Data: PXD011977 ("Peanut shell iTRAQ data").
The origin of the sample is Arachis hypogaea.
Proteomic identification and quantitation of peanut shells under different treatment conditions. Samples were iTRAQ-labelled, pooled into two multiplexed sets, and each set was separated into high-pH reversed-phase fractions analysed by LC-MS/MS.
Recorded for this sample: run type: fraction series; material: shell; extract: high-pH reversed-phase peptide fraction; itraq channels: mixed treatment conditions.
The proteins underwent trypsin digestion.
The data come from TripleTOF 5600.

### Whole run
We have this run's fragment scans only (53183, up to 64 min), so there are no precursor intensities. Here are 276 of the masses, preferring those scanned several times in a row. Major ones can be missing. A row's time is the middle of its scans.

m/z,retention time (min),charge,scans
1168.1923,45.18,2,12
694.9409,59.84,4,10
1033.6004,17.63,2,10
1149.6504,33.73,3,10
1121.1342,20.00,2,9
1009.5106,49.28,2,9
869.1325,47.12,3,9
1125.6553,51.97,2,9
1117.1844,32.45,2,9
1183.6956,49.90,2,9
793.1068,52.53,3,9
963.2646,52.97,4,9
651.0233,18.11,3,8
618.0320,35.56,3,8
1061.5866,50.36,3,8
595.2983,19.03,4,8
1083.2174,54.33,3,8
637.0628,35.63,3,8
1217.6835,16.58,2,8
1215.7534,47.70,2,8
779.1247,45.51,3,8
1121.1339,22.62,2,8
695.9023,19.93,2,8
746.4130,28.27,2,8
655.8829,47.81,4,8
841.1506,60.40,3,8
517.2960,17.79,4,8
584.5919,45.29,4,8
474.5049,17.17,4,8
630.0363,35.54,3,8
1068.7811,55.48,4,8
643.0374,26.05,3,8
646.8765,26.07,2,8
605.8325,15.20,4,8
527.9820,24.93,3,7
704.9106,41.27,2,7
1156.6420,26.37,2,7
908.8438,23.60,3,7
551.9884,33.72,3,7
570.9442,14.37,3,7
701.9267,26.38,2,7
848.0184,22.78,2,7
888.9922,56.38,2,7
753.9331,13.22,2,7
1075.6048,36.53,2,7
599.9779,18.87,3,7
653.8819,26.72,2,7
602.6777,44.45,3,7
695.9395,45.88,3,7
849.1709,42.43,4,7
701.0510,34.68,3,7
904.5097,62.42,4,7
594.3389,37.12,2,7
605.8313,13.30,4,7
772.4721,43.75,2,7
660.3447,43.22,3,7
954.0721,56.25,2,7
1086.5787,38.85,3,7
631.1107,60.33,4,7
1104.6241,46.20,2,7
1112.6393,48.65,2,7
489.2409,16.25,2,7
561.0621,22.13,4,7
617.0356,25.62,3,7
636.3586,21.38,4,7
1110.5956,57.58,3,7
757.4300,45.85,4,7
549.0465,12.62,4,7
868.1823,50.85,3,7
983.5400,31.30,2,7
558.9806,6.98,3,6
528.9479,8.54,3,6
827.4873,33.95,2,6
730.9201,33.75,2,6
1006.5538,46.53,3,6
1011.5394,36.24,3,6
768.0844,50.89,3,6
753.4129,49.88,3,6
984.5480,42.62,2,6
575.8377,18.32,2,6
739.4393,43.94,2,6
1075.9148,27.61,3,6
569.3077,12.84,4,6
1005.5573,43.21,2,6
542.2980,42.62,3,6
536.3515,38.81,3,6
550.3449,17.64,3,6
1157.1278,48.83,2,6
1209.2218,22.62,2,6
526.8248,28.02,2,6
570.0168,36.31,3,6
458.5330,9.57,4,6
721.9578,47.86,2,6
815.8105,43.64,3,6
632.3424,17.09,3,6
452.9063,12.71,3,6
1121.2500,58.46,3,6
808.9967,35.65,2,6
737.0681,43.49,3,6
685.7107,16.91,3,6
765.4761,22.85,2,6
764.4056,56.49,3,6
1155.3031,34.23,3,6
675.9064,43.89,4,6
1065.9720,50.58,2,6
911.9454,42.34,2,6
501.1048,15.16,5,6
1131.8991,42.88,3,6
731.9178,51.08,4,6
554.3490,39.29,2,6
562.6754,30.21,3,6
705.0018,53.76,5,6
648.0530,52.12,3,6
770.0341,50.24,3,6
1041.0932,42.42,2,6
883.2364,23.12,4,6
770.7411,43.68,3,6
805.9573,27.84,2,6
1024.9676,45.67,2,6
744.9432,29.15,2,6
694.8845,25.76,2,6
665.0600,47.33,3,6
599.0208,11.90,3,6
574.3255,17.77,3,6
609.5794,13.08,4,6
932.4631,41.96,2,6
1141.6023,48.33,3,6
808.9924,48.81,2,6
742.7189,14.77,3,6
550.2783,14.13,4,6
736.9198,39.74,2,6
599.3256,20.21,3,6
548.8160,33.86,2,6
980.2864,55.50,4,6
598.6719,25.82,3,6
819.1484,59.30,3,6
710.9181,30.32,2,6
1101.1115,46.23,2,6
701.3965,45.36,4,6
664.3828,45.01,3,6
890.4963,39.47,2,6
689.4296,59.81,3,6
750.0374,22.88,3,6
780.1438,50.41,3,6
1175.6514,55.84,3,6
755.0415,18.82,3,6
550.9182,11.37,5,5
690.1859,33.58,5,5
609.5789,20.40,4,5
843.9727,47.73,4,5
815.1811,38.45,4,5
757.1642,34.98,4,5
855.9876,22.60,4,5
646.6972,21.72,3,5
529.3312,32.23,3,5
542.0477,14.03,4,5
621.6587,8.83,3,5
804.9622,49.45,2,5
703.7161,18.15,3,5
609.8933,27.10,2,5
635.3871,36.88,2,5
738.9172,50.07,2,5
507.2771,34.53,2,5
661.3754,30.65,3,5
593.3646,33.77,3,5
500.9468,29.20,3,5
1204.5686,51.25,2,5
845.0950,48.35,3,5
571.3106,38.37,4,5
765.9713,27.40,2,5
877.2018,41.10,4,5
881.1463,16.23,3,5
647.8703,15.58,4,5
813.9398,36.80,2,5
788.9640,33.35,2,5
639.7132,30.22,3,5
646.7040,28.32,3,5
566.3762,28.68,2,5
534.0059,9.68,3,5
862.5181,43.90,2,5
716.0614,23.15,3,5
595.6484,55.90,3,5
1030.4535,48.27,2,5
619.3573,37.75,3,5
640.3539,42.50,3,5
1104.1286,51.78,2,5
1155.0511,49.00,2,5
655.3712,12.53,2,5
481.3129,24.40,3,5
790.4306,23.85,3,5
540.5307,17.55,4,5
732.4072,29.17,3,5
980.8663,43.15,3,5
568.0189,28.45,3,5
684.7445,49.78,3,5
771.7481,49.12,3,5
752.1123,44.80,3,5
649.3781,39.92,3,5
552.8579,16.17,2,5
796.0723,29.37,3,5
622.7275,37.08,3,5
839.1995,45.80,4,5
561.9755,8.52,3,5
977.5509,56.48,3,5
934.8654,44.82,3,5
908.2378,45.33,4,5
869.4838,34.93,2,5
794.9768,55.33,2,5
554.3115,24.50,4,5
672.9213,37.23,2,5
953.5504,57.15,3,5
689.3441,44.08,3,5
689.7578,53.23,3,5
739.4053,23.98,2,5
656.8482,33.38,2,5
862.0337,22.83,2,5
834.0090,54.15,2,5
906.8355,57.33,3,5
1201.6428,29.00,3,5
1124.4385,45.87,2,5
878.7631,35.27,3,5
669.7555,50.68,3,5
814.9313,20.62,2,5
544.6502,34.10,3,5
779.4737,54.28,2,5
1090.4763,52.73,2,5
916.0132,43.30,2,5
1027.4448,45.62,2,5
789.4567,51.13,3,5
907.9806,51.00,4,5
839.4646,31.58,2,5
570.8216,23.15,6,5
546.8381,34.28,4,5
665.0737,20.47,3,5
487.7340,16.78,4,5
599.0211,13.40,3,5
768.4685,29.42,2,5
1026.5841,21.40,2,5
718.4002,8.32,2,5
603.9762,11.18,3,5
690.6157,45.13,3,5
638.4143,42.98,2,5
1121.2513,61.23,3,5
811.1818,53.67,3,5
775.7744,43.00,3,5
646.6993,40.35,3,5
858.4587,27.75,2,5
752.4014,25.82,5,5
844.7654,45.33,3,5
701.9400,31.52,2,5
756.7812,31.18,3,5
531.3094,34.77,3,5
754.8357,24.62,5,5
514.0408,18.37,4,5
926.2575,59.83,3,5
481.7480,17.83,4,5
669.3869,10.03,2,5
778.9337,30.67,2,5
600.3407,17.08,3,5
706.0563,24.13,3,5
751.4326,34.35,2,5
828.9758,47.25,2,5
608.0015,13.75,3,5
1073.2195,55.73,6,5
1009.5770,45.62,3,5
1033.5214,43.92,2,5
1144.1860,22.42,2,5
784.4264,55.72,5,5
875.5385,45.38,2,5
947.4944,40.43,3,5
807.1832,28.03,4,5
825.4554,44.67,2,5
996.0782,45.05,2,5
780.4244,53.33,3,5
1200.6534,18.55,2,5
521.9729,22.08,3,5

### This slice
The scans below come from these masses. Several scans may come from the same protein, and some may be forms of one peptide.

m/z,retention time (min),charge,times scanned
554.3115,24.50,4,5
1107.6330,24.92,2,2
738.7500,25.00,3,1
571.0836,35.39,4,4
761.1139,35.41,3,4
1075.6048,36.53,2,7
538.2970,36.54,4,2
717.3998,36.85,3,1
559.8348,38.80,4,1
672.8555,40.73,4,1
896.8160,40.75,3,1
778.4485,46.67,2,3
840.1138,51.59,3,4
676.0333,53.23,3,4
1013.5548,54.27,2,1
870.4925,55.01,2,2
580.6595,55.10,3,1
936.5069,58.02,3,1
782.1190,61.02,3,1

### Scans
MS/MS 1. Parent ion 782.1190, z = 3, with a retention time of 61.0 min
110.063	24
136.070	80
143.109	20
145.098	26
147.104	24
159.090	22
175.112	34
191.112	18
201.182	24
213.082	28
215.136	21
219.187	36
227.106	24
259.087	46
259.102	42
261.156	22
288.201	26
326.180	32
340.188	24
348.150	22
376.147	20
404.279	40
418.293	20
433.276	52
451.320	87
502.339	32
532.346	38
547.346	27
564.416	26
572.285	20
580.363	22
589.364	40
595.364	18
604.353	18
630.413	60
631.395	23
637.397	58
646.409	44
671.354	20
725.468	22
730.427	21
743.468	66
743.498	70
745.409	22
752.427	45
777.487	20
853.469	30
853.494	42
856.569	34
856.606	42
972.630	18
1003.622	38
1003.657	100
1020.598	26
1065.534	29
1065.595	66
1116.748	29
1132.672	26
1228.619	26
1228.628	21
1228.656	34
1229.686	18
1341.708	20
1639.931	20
Sequences that fit:
  [iTRAQ8plex]-QVGYTPDYLFLLQTILR, confident
From: Clathrin heavy chain (Ahy_B10g103140, A0A444X3L0)
Fragment assignments:
mz,ion
288.201,y2
502.339,y4
743.468,y6
856.569,y7
1003.622,y8
433.276,b1
532.346,b2
589.364,b3
752.427,b4
853.469,b5
1065.534,b7
1228.619,b8
1341.708,b9
725.468,y6-H2O
631.395,y10-H2O^2+

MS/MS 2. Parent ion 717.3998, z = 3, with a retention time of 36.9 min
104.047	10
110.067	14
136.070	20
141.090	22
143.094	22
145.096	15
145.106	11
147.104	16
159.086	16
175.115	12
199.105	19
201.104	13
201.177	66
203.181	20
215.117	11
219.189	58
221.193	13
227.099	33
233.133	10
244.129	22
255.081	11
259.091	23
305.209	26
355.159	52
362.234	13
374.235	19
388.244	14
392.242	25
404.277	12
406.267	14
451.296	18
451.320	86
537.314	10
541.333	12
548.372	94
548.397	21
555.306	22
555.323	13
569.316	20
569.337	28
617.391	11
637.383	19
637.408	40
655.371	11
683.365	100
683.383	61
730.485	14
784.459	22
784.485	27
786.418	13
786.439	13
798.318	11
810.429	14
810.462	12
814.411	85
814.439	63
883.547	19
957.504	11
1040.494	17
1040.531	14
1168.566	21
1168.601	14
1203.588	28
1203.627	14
Sequences that fit:
  [iTRAQ8plex]-SYQMPEQVVFWK[iTRAQ8plex], confident
From: Clathrin heavy chain (Ahy_B10g103140, A0A444X3L0)
Fragment assignments:
mz,ion
451.320,y1
637.408,y2
784.459,y3
883.547,y4
392.242,b1
555.306,b2
683.365,b3
814.411,b4
1040.494,b6
1168.566,b7
655.371,a3
786.418,a4
355.159,internal PEQ

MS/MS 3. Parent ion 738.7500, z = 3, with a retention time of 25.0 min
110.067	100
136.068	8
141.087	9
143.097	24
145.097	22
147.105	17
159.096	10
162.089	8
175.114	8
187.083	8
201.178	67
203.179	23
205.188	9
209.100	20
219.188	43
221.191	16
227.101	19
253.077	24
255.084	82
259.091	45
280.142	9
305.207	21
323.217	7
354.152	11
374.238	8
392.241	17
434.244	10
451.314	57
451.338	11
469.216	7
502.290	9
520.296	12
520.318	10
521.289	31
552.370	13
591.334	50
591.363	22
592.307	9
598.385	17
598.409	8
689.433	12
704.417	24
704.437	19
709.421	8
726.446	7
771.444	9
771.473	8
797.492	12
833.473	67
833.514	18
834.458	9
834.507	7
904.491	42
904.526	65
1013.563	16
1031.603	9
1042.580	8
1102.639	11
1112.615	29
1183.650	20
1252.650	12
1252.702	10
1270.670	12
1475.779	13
Sequences that fit:
  [iTRAQ8plex]-SQALEAHAASFAQFK[iTRAQ8plex], confident
From: Clathrin heavy chain (Ahy_B10g103140, A0A444X3L0)
Fragment assignments:
mz,ion
451.314,y1
598.385,y2
726.446,y3
797.492,y4
1102.639,y7
392.241,b1
520.296,b2
591.334,b3
704.417,b4
833.473,b5
904.491,b6
521.289,b7^2+
1112.615,b8
1183.650,b9
1270.670,b10
709.421,y3-NH3
1013.563,y6-H2O
502.290,b2-H2O
1252.650,b10-H2O
280.142,internal AHA

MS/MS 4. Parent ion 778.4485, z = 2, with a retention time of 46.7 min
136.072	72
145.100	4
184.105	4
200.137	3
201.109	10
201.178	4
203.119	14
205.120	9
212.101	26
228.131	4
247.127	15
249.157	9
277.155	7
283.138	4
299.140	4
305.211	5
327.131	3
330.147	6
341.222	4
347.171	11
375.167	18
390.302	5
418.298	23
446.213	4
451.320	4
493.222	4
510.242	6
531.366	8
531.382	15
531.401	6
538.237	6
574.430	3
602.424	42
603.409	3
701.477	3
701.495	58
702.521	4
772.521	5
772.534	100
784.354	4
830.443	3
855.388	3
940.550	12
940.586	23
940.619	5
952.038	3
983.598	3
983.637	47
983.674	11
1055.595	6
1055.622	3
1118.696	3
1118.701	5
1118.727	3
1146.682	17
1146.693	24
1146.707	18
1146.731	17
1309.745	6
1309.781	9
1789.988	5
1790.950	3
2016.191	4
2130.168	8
Sequences that fit:
  [iTRAQ8plex]-ILAVAPNYYID, confident
From: DNA replication licensing factor MCM6 (Ahy_A04g020726, A0A445DID9)
Fragment assignments:
mz,ion
247.127,y2
784.354,y6
855.388,y7
418.298,b1
531.382,b2
602.424,b3
701.495,b4
772.521,b5
983.637,b7
1146.682,b8
1309.745,b9
390.302,a1
574.430,a3
1118.696,a8
375.167,internal PNY
305.211,intact tag

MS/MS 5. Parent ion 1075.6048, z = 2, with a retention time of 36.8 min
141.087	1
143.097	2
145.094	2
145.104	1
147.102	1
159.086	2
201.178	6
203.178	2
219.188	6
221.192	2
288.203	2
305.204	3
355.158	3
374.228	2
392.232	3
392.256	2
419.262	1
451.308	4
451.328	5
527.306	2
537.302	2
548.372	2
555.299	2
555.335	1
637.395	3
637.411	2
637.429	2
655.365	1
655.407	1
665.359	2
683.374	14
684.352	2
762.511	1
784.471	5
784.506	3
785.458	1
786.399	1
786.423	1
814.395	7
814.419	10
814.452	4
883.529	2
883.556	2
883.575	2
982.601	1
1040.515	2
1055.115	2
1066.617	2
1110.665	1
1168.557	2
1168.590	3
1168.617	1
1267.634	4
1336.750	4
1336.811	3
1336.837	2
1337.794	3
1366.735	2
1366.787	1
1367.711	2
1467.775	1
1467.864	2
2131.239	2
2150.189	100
The same neutral mass as scan 2, in a different charge state and at about the same time. Shared peaks include scan 2's b2, b3, b4, b6, b7, y2, y3 and y4.
Sequences that fit:
  [iTRAQ8plex]-SYQMPEQVVFWK[iTRAQ8plex], confident
From: Clathrin heavy chain (Ahy_B10g103140, A0A444X3L0)
Fragment assignments:
mz,ion
637.395,y2
784.471,y3
883.529,y4
982.601,y5
1110.665,y6
1336.750,y8
1467.775,y9
555.299,b2
683.374,b3
814.395,b4
1040.515,b6
1168.557,b7
1267.634,b8
537.302,b2-H2O
665.359,b3-H2O
527.306,a2
655.365,a3
355.158,internal PEQ

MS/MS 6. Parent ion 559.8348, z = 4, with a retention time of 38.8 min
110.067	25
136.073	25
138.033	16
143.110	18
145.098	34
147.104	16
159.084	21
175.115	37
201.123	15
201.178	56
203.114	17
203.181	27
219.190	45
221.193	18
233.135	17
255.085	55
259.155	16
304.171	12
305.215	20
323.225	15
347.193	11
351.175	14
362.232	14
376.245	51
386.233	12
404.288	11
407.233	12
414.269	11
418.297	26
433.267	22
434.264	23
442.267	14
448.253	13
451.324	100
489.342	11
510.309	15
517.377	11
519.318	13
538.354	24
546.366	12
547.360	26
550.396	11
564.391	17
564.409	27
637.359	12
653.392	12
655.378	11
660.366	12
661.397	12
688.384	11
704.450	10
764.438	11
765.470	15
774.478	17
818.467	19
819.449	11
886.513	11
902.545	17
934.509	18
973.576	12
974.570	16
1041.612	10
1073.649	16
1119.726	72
Sequences that fit:
  [iTRAQ8plex]-QLIDQVVSTALPESK[iTRAQ8plex], fairly confident
From: Clathrin heavy chain (Ahy_B10g103140, A0A444X3L0)
Fragment assignments:
mz,ion
451.324,y1
538.354,y2
764.438,y4
433.267,b1
546.366,b2
774.478,b4
902.545,b5
305.215,intact tag

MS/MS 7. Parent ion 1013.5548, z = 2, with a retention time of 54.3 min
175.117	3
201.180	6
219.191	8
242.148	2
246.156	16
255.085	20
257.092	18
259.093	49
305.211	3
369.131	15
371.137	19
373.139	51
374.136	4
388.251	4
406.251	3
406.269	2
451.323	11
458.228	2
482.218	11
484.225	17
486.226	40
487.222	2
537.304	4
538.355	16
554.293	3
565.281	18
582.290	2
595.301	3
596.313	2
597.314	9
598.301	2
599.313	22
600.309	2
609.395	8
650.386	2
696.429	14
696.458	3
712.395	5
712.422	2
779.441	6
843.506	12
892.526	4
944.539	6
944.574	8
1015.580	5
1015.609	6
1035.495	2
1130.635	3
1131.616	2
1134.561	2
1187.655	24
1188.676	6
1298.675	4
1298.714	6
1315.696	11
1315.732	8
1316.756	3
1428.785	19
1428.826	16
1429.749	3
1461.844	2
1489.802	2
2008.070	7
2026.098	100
Sequences that fit:
  [iTRAQ8plex]-TMLEIVNQLDGFDAR, fairly confident
From: AAA+ ATPase domain-containing protein (Ahy_B02g057759, A0A445ACR5)
Fragment assignments:
mz,ion
175.117,y1
246.156,y2
565.281,y5
1035.495,y9
1134.561,y10
1489.802,y13
406.269,b1
537.304,b2
650.386,b3
779.441,b4
892.526,b5

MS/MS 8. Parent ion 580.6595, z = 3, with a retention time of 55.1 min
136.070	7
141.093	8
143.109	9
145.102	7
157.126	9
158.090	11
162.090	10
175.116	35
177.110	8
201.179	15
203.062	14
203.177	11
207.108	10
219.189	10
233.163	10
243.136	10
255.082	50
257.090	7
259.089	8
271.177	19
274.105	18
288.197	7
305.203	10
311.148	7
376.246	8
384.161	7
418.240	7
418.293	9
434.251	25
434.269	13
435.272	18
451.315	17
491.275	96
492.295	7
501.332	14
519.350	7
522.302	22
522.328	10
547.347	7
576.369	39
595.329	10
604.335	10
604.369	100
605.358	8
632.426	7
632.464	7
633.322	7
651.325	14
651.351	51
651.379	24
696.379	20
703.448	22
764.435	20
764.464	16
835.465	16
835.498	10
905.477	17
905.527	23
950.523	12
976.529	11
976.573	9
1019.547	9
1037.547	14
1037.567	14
Sequences that fit:
  [iTRAQ8plex]-EGLVSDAIESFIR, confident
From: Clathrin heavy chain (Ahy_B10g103140, A0A444X3L0)
Fragment assignments:
mz,ion
175.116,y1
435.272,y3
522.302,y4
651.351,y5
764.435,y6
835.465,y7
418.240,y7^2+
434.251,b1
491.275,b2
604.369,b3
905.477,b6
976.529,b7
158.090,y1-NH3
271.177,y2-NH3
576.369,a3
243.136,internal IE
274.105,internal SDA

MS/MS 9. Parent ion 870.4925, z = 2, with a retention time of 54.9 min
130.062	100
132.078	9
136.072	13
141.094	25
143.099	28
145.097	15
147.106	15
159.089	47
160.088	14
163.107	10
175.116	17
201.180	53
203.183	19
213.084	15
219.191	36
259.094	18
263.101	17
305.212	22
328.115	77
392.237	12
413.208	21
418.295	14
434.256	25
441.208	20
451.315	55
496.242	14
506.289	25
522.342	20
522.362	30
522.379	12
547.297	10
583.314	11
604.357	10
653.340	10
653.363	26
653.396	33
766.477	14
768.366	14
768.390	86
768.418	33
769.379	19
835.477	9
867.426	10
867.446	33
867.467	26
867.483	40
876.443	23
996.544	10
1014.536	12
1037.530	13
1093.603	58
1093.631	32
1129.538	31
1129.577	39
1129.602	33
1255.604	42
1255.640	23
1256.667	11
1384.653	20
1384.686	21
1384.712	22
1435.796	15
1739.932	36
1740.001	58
The same neutral mass as scan 8, at another charge and at about the same time. Recurring here: scan 8's b1, b3, y1 and y7.
Sequences that fit:
  [iTRAQ8plex]-EGLVSDAIESFIR, fairly confident
From: Clathrin heavy chain (Ahy_B10g103140, A0A444X3L0)
Fragment assignments:
mz,ion
175.116,y1
835.477,y7
1037.530,y9
434.256,b1
604.357,b3
305.212,intact tag

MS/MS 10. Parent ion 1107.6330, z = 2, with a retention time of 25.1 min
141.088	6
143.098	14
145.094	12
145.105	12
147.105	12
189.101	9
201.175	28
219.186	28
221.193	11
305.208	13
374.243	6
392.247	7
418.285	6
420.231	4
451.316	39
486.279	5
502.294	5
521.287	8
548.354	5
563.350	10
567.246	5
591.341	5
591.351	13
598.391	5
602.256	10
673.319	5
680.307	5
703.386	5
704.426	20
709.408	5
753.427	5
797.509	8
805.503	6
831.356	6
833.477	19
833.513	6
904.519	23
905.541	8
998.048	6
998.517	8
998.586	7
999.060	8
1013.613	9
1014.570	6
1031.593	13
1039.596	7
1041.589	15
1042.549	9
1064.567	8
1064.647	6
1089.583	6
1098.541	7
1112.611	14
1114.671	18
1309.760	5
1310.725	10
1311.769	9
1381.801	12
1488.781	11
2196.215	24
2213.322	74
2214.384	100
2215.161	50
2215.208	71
The same neutral mass as scan 3, in a different charge state and at about the same time. Recurring here: scan 3's b1, b3, b4, b5, b7^2+, b8, y1 and y2.
Sequences that fit:
  [iTRAQ8plex]-SQALEAHAASFAQFK[iTRAQ8plex], confident
From: Clathrin heavy chain (Ahy_B10g103140, A0A444X3L0)
Fragment assignments:
mz,ion
451.316,y1
598.391,y2
1031.593,y6
1310.725,y9
392.247,b1
591.341,b3
704.426,b4
833.477,b5
904.519,b6
1041.589,b7
521.287,b7^2+
1112.611,b8
1488.781,b12
709.408,y3-NH3
1014.570,y6-NH3
502.294,b2-H2O
563.350,a3

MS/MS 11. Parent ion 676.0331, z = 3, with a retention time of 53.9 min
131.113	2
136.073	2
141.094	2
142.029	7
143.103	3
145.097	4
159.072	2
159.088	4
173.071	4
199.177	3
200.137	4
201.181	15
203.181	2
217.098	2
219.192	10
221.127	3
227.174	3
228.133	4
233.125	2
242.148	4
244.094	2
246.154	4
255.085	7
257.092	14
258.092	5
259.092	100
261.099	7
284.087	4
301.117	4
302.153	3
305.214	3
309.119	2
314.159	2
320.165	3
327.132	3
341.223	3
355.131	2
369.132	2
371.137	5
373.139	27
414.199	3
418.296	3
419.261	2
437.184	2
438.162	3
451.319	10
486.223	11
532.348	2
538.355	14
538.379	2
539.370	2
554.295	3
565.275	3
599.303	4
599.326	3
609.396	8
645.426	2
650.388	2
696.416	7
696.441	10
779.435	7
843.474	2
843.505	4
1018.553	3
The same neutral mass as scan 7, at another charge and at about the same time. The peaks in common include that scan's b3, b4, y2 and y5.
Sequences that fit:
  [iTRAQ8plex]-TMLEIVNQLDGFDAR, leaning
From: AAA+ ATPase domain-containing protein (Ahy_B02g057759, A0A445ACR5), if the peptide is right
Fragment assignments:
mz,ion
246.154,y2
565.275,y5
650.388,b3
779.435,b4
305.214,intact tag

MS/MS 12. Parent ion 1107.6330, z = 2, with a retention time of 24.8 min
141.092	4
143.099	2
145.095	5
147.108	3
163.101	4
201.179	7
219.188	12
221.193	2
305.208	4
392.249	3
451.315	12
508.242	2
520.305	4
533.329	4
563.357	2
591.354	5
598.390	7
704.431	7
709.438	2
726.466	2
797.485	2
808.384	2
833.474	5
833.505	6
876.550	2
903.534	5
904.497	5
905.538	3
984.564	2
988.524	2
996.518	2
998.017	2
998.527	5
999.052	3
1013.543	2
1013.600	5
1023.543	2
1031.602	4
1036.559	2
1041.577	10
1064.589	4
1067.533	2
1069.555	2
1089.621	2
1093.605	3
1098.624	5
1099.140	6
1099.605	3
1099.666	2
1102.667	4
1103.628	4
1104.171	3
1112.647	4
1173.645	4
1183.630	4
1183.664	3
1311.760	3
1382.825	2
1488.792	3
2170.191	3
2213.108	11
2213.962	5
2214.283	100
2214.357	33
The same precursor as scan 10 and at about the same time. Shared peaks include scan 10's b3, b4, b5, b7, b12, y1, y2 and y6.
Sequences that fit:
  [iTRAQ8plex]-SQALEAHAASFAQFK[iTRAQ8plex], confident
From: Clathrin heavy chain (Ahy_B10g103140, A0A444X3L0)
Fragment assignments:
mz,ion
451.315,y1
598.390,y2
797.485,y4
1031.602,y6
1173.645,y8
392.249,b1
520.305,b2
591.354,b3
704.431,b4
833.474,b5
904.497,b6
1041.577,b7
1183.630,b9
1488.792,b12
1023.543,b7-H2O
563.357,a3
1098.624,precursor-H2O^2+

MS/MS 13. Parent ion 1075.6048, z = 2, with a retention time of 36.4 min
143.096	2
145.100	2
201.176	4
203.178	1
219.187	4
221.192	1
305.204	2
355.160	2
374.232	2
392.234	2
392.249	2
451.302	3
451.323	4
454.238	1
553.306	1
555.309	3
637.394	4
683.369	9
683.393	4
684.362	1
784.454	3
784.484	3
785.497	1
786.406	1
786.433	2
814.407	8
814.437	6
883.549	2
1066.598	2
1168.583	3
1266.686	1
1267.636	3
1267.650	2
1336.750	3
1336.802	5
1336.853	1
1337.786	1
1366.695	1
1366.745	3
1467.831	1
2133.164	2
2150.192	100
The same precursor as scan 5 and at about the same time. Shared peaks include scan 5's b3, b4, b7, b8, y2, y3, y4 and y8.
Sequences that fit:
  [iTRAQ8plex]-SYQMPEQVVFWK[iTRAQ8plex], confident
From: Clathrin heavy chain (Ahy_B10g103140, A0A444X3L0)
Fragment assignments:
mz,ion
451.323,y1
637.394,y2
784.454,y3
883.549,y4
1336.750,y8
392.249,b1
555.309,b2
683.369,b3
814.407,b4
1168.583,b7
1267.636,b8
1366.695,b9
355.160,internal PEQ

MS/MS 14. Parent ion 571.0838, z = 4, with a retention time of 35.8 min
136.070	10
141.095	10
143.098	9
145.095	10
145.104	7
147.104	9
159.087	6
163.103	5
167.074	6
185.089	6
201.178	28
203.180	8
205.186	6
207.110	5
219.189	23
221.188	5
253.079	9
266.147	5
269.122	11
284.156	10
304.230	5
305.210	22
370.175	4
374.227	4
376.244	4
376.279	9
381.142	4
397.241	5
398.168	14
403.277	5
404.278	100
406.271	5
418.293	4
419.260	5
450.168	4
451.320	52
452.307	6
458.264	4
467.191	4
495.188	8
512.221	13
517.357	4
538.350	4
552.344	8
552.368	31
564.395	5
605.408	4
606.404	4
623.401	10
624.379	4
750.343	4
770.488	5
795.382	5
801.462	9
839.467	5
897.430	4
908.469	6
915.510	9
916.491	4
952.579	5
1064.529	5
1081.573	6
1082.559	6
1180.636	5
Sequences that fit:
  [iTRAQ8plex]-VPGNENPSVLISFATK[iTRAQ8plex], fairly confident
From: Clathrin heavy chain (Ahy_B10g103140, A0A444X3L0)
Fragment assignments:
mz,ion
451.320,y1
552.368,y2
623.401,y3
404.278,b1
952.579,y6-H2O
1081.573,b8-H2O
1082.559,b8-NH3
1180.636,b9-H2O
376.279,a1
269.122,internal PGN
398.168,internal PGNE

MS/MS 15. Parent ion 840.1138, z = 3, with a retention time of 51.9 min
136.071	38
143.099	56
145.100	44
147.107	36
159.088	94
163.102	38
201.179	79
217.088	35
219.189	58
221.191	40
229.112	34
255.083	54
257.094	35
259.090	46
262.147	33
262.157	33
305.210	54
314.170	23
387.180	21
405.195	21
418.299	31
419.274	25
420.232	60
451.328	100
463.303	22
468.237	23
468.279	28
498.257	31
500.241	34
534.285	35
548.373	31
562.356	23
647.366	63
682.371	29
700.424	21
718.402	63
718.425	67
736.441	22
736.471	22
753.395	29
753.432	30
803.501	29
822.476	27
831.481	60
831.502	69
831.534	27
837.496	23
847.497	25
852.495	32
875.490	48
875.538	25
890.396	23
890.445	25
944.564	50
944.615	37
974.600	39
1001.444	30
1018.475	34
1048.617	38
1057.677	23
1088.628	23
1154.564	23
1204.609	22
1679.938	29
Sequences that fit:
  [iTRAQ8plex]-N[Deamidated]NLALLLQEWQAANQEDSR, fairly confident
From: GH18 domain-containing protein (Ahy_A01g001338, A0A445EMV1)
Fragment assignments:
mz,ion
262.147,y2
890.396,y8
1018.475,y9
420.232,b1
534.285,b2
647.366,b3
718.402,b4
831.481,b5
944.564,b6
1001.444,y9-NH3
305.210,intact tag

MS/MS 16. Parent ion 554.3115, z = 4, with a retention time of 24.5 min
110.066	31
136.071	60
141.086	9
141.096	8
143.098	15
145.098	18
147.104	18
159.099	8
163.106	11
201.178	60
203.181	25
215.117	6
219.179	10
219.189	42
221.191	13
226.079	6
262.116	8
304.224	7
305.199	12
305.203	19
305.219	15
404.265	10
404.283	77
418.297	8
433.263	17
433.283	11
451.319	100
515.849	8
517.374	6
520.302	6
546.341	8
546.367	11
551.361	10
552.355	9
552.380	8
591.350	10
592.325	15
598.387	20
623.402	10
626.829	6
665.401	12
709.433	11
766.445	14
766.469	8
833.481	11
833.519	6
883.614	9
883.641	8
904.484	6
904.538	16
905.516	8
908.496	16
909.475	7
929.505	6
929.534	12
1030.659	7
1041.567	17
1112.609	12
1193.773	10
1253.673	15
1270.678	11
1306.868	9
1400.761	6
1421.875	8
Same neutral mass as scan 3, at another charge. The peaks in common include scan 3's b2, b5, b8, b10, y1 and y2.
Sequences that fit:
  [iTRAQ8plex]-SQALEAHAASFAQFK[iTRAQ8plex], confident
From: Clathrin heavy chain (Ahy_B10g103140, A0A444X3L0)
Fragment assignments:
mz,ion
451.319,y1
598.387,y2
520.302,b2
591.350,b3
833.481,b5
1041.567,b7
1112.609,b8
592.325,b9^2+
1270.678,b10
626.829,b10-H2O^2+

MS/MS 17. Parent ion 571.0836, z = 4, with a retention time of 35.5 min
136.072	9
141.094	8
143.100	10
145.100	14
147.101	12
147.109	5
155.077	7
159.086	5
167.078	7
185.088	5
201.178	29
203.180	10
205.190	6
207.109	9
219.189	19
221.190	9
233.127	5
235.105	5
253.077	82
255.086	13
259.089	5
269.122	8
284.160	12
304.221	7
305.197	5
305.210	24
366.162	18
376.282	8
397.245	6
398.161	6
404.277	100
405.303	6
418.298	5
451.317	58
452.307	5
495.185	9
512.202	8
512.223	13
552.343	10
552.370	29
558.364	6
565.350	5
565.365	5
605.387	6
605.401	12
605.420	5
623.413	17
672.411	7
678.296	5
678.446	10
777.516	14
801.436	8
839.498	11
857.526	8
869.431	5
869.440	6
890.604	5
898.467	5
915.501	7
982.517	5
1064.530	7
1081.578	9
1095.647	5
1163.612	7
The same precursor as scan 14 and at about the same time. The peaks in common include that scan's b1, y1, y2 and y3.
Sequences that fit:
  [iTRAQ8plex]-VPGNENPSVLISFATK[iTRAQ8plex], confident
From: Clathrin heavy chain (Ahy_B10g103140, A0A444X3L0)
Fragment assignments:
mz,ion
451.317,y1
552.370,y2
623.413,y3
857.526,y5
404.277,b1
558.364,b3
672.411,b4
801.436,b5
915.501,b6
605.387,y3-H2O
839.498,y5-H2O
898.467,b6-NH3
1081.578,b8-H2O
376.282,a1

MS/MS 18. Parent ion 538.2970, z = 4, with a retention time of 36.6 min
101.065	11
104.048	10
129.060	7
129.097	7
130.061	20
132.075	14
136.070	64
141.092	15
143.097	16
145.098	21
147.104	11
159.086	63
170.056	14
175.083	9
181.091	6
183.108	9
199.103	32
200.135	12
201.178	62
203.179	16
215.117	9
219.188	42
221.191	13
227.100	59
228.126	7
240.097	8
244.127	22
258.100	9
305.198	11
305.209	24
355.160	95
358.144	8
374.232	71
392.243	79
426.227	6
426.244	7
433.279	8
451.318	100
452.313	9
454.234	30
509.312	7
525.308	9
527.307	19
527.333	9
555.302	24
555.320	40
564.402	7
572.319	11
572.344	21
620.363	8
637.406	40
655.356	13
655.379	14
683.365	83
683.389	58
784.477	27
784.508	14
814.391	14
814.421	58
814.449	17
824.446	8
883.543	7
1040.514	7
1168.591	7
Same neutral mass as scan 2, at another charge and at about the same time. Recurring here: that scan's b3, b4, b6, b7, y1, y2, y3 and y4.
Sequences that fit:
  [iTRAQ8plex]-SYQMPEQVVFWK[iTRAQ8plex], confident
From: Clathrin heavy chain (Ahy_B10g103140, A0A444X3L0)
Fragment assignments:
mz,ion
451.318,y1
637.406,y2
784.477,y3
883.543,y4
620.363,y7^2+
392.243,b1
555.302,b2
683.365,b3
814.421,b4
1040.514,b6
1168.591,b7
527.307,a2
655.379,a3
358.144,internal MPE
454.234,internal PEQV

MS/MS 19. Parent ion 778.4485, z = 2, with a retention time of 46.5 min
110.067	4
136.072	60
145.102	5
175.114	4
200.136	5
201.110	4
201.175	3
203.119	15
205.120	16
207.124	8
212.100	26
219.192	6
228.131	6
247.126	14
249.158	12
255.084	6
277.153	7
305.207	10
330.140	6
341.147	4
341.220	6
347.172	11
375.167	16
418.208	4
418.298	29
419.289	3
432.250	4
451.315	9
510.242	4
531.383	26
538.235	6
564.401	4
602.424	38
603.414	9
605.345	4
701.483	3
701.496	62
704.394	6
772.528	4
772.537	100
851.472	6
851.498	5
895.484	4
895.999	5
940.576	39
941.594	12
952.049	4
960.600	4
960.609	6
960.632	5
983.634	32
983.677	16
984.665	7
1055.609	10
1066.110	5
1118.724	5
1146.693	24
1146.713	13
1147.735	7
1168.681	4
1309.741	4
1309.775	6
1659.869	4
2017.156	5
Same precursor as scan 4 and at about the same time. Shared peaks include that scan's b2, b3, b4, b5, b7, b8, b9 and y2.
Sequences that fit:
  [iTRAQ8plex]-ILAVAPNYYID, confident
From: DNA replication licensing factor MCM6 (Ahy_A04g020726, A0A445DID9)
Fragment assignments:
mz,ion
247.126,y2
418.298,b1
531.383,b2
602.424,b3
701.483,b4
772.528,b5
983.634,b7
1146.693,b8
1309.741,b9
375.167,internal PNY
538.235,internal PNYY

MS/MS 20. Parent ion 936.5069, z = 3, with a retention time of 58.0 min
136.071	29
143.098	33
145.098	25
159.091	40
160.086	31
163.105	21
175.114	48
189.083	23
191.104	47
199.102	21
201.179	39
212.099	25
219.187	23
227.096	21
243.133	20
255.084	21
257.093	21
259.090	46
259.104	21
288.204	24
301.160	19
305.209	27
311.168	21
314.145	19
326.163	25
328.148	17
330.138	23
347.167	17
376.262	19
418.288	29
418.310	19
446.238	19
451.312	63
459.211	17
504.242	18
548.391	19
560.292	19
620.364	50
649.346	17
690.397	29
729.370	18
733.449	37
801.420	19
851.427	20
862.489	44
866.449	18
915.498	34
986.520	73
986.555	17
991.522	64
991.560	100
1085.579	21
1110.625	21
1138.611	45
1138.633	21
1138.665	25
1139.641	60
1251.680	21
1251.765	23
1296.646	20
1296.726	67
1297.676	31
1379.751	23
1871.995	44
Sequences that fit:
  [iTRAQ8plex]-LSDIEEFILM[Oxidation]PNVANLQNVGDR, confident
From: Clathrin heavy chain (Ahy_B10g103140, A0A444X3L0)
Fragment assignments:
mz,ion
347.167,y3
446.238,y4
560.292,y5
801.420,y7
986.520,y9
1085.579,y10
1296.646,y12
620.364,b3
733.449,b4
862.489,b5
991.522,b6
1138.611,b7
1251.680,b8
330.138,y3-NH3

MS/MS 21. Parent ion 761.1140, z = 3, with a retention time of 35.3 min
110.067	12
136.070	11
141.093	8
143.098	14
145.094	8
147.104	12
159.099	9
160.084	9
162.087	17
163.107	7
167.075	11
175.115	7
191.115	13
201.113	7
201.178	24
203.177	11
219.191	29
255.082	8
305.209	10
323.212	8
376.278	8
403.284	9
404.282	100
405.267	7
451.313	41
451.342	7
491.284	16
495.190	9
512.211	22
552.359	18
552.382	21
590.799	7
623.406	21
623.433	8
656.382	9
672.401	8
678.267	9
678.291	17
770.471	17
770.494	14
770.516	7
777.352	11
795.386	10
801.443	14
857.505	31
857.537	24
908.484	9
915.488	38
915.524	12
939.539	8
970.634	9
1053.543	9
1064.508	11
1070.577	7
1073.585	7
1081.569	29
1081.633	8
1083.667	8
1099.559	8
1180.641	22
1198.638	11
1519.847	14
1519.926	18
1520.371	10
The same neutral mass as scan 14, in a different charge state and at about the same time. Shared peaks include scan 14's b1, y1, y2 and y3.
Sequences that fit:
  [iTRAQ8plex]-VPGNENPSVLISFATK[iTRAQ8plex], confident
From: Clathrin heavy chain (Ahy_B10g103140, A0A444X3L0)
Fragment assignments:
mz,ion
451.313,y1
552.359,y2
623.406,y3
770.471,y4
857.505,y5
1083.667,y7
404.282,b1
672.401,b4
801.443,b5
915.488,b6
1099.559,b8
1198.638,b9
1081.569,b8-H2O
1180.641,b9-H2O
512.211,internal PGNEN

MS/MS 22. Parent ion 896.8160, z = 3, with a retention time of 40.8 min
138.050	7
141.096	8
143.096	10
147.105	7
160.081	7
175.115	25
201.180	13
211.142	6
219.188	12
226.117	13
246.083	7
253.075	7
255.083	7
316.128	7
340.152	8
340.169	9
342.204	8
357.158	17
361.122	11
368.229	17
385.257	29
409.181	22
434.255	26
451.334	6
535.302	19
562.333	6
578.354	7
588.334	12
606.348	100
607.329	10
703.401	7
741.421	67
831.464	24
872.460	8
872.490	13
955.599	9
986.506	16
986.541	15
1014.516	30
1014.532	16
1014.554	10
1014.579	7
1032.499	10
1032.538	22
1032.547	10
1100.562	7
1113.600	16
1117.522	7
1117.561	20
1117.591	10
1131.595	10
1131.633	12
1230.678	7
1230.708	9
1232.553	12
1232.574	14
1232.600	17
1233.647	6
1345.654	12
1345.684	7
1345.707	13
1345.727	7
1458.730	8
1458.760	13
Sequences that fit:
  [iTRAQ8plex]-ETAPQNSVVIIDMNMPMQPLR, confident
From: Clathrin heavy chain (Ahy_B10g103140, A0A444X3L0)
Fragment assignments:
mz,ion
385.257,y3
741.421,y6
872.460,y7
986.506,y8
1117.522,y9
1232.553,y10
1345.654,y11
1458.730,y12
434.255,b1
535.302,b2
606.348,b3
703.401,b4
831.464,b5
1032.538,b7
1131.595,b8
1230.678,b9
368.229,y3-NH3
588.334,b3-H2O
1014.516,b7-H2O
1113.600,b8-H2O
578.354,a3
342.204,internal IID
361.122,internal DMN

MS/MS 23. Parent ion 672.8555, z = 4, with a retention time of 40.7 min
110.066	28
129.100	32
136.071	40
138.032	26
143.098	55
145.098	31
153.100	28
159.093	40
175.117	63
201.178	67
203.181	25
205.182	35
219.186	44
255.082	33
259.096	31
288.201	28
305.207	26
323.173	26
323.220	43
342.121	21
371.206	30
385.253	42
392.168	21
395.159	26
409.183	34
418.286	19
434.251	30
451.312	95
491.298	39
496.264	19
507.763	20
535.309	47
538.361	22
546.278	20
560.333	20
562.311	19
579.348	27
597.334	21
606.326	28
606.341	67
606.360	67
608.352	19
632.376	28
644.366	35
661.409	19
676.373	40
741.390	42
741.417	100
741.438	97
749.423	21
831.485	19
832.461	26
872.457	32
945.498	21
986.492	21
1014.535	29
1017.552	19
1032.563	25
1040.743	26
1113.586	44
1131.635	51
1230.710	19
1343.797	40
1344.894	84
The same neutral mass as scan 22, in a different charge state and at about the same time. Recurring here: that scan's b1, b2, b3, y3, y6, y7 and y8.
Sequences that fit:
  [iTRAQ8plex]-ETAPQNSVVIIDMNMPMQPLR, confident
From: Clathrin heavy chain (Ahy_B10g103140, A0A444X3L0)
Fragment assignments:
mz,ion
175.117,y1
288.201,y2
385.253,y3
644.366,y5
741.417,y6
371.206,y6^2+
872.457,y7
986.492,y8
434.251,b1
535.309,b2
606.341,b3
945.498,b6
1014.535,b7-H2O
1113.586,b8-H2O

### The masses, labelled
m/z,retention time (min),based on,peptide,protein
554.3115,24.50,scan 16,[iTRAQ8plex]-SQALEAHAASFAQFK[iTRAQ8plex],Clathrin heavy chain (A0A444X3L0)
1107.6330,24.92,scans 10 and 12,[iTRAQ8plex]-SQALEAHAASFAQFK[iTRAQ8plex],Clathrin heavy chain (A0A444X3L0)
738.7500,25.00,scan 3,[iTRAQ8plex]-SQALEAHAASFAQFK[iTRAQ8plex],Clathrin heavy chain (A0A444X3L0)
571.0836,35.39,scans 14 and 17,[iTRAQ8plex]-VPGNENPSVLISFATK[iTRAQ8plex],Clathrin heavy chain (A0A444X3L0)
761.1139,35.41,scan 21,[iTRAQ8plex]-VPGNENPSVLISFATK[iTRAQ8plex],Clathrin heavy chain (A0A444X3L0)
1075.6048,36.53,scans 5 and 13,[iTRAQ8plex]-SYQMPEQVVFWK[iTRAQ8plex],Clathrin heavy chain (A0A444X3L0)
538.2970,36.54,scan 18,[iTRAQ8plex]-SYQMPEQVVFWK[iTRAQ8plex],Clathrin heavy chain (A0A444X3L0)
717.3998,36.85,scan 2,[iTRAQ8plex]-SYQMPEQVVFWK[iTRAQ8plex],Clathrin heavy chain (A0A444X3L0)
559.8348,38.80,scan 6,[iTRAQ8plex]-QLIDQVVSTALPESK[iTRAQ8plex],Clathrin heavy chain (A0A444X3L0)
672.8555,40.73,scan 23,[iTRAQ8plex]-ETAPQNSVVIIDMNMPMQPLR,Clathrin heavy chain (A0A444X3L0)
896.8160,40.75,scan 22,[iTRAQ8plex]-ETAPQNSVVIIDMNMPMQPLR,Clathrin heavy chain (A0A444X3L0)
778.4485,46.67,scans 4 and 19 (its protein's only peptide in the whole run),[iTRAQ8plex]-ILAVAPNYYID,DNA replication licensing factor MCM6 (A0A445DID9) (rests on one peptide)
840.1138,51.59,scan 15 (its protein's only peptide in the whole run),[iTRAQ8plex]-N[Deamidated]NLALLLQEWQAANQEDSR,GH18 domain-containing protein (A0A445EMV1) (rests on one peptide)
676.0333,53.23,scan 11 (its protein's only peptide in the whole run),[iTRAQ8plex]-TMLEIVNQLDGFDAR (uncertain),"AAA+ ATPase domain-containing protein (A0A445ACR5), if the peptide is right (rests on one peptide)"
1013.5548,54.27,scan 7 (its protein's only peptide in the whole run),[iTRAQ8plex]-TMLEIVNQLDGFDAR,AAA+ ATPase domain-containing protein (A0A445ACR5) (rests on one peptide)
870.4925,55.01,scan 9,[iTRAQ8plex]-EGLVSDAIESFIR,Clathrin heavy chain (A0A444X3L0)
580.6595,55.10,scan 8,[iTRAQ8plex]-EGLVSDAIESFIR,Clathrin heavy chain (A0A444X3L0)
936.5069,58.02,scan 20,[iTRAQ8plex]-LSDIEEFILM[Oxidation]PNVANLQNVGDR,Clathrin heavy chain (A0A444X3L0)
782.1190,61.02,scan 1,[iTRAQ8plex]-QVGYTPDYLFLLQTILR,Clathrin heavy chain (A0A444X3L0)

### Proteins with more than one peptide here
- Scans 1, 2, 3, 5, 6, 8, 9, 10, 12, 13, 14, 16, 17, 18, 20, 21, 22 and 23: 8 peptides of Clathrin heavy chain (Ahy_B10g103140, A0A444X3L0). These scans cover residues 44-64, 108-119, 202-232, 521-537, 985-999, 1134-1146 and 1199-1220 of its 1703 residues.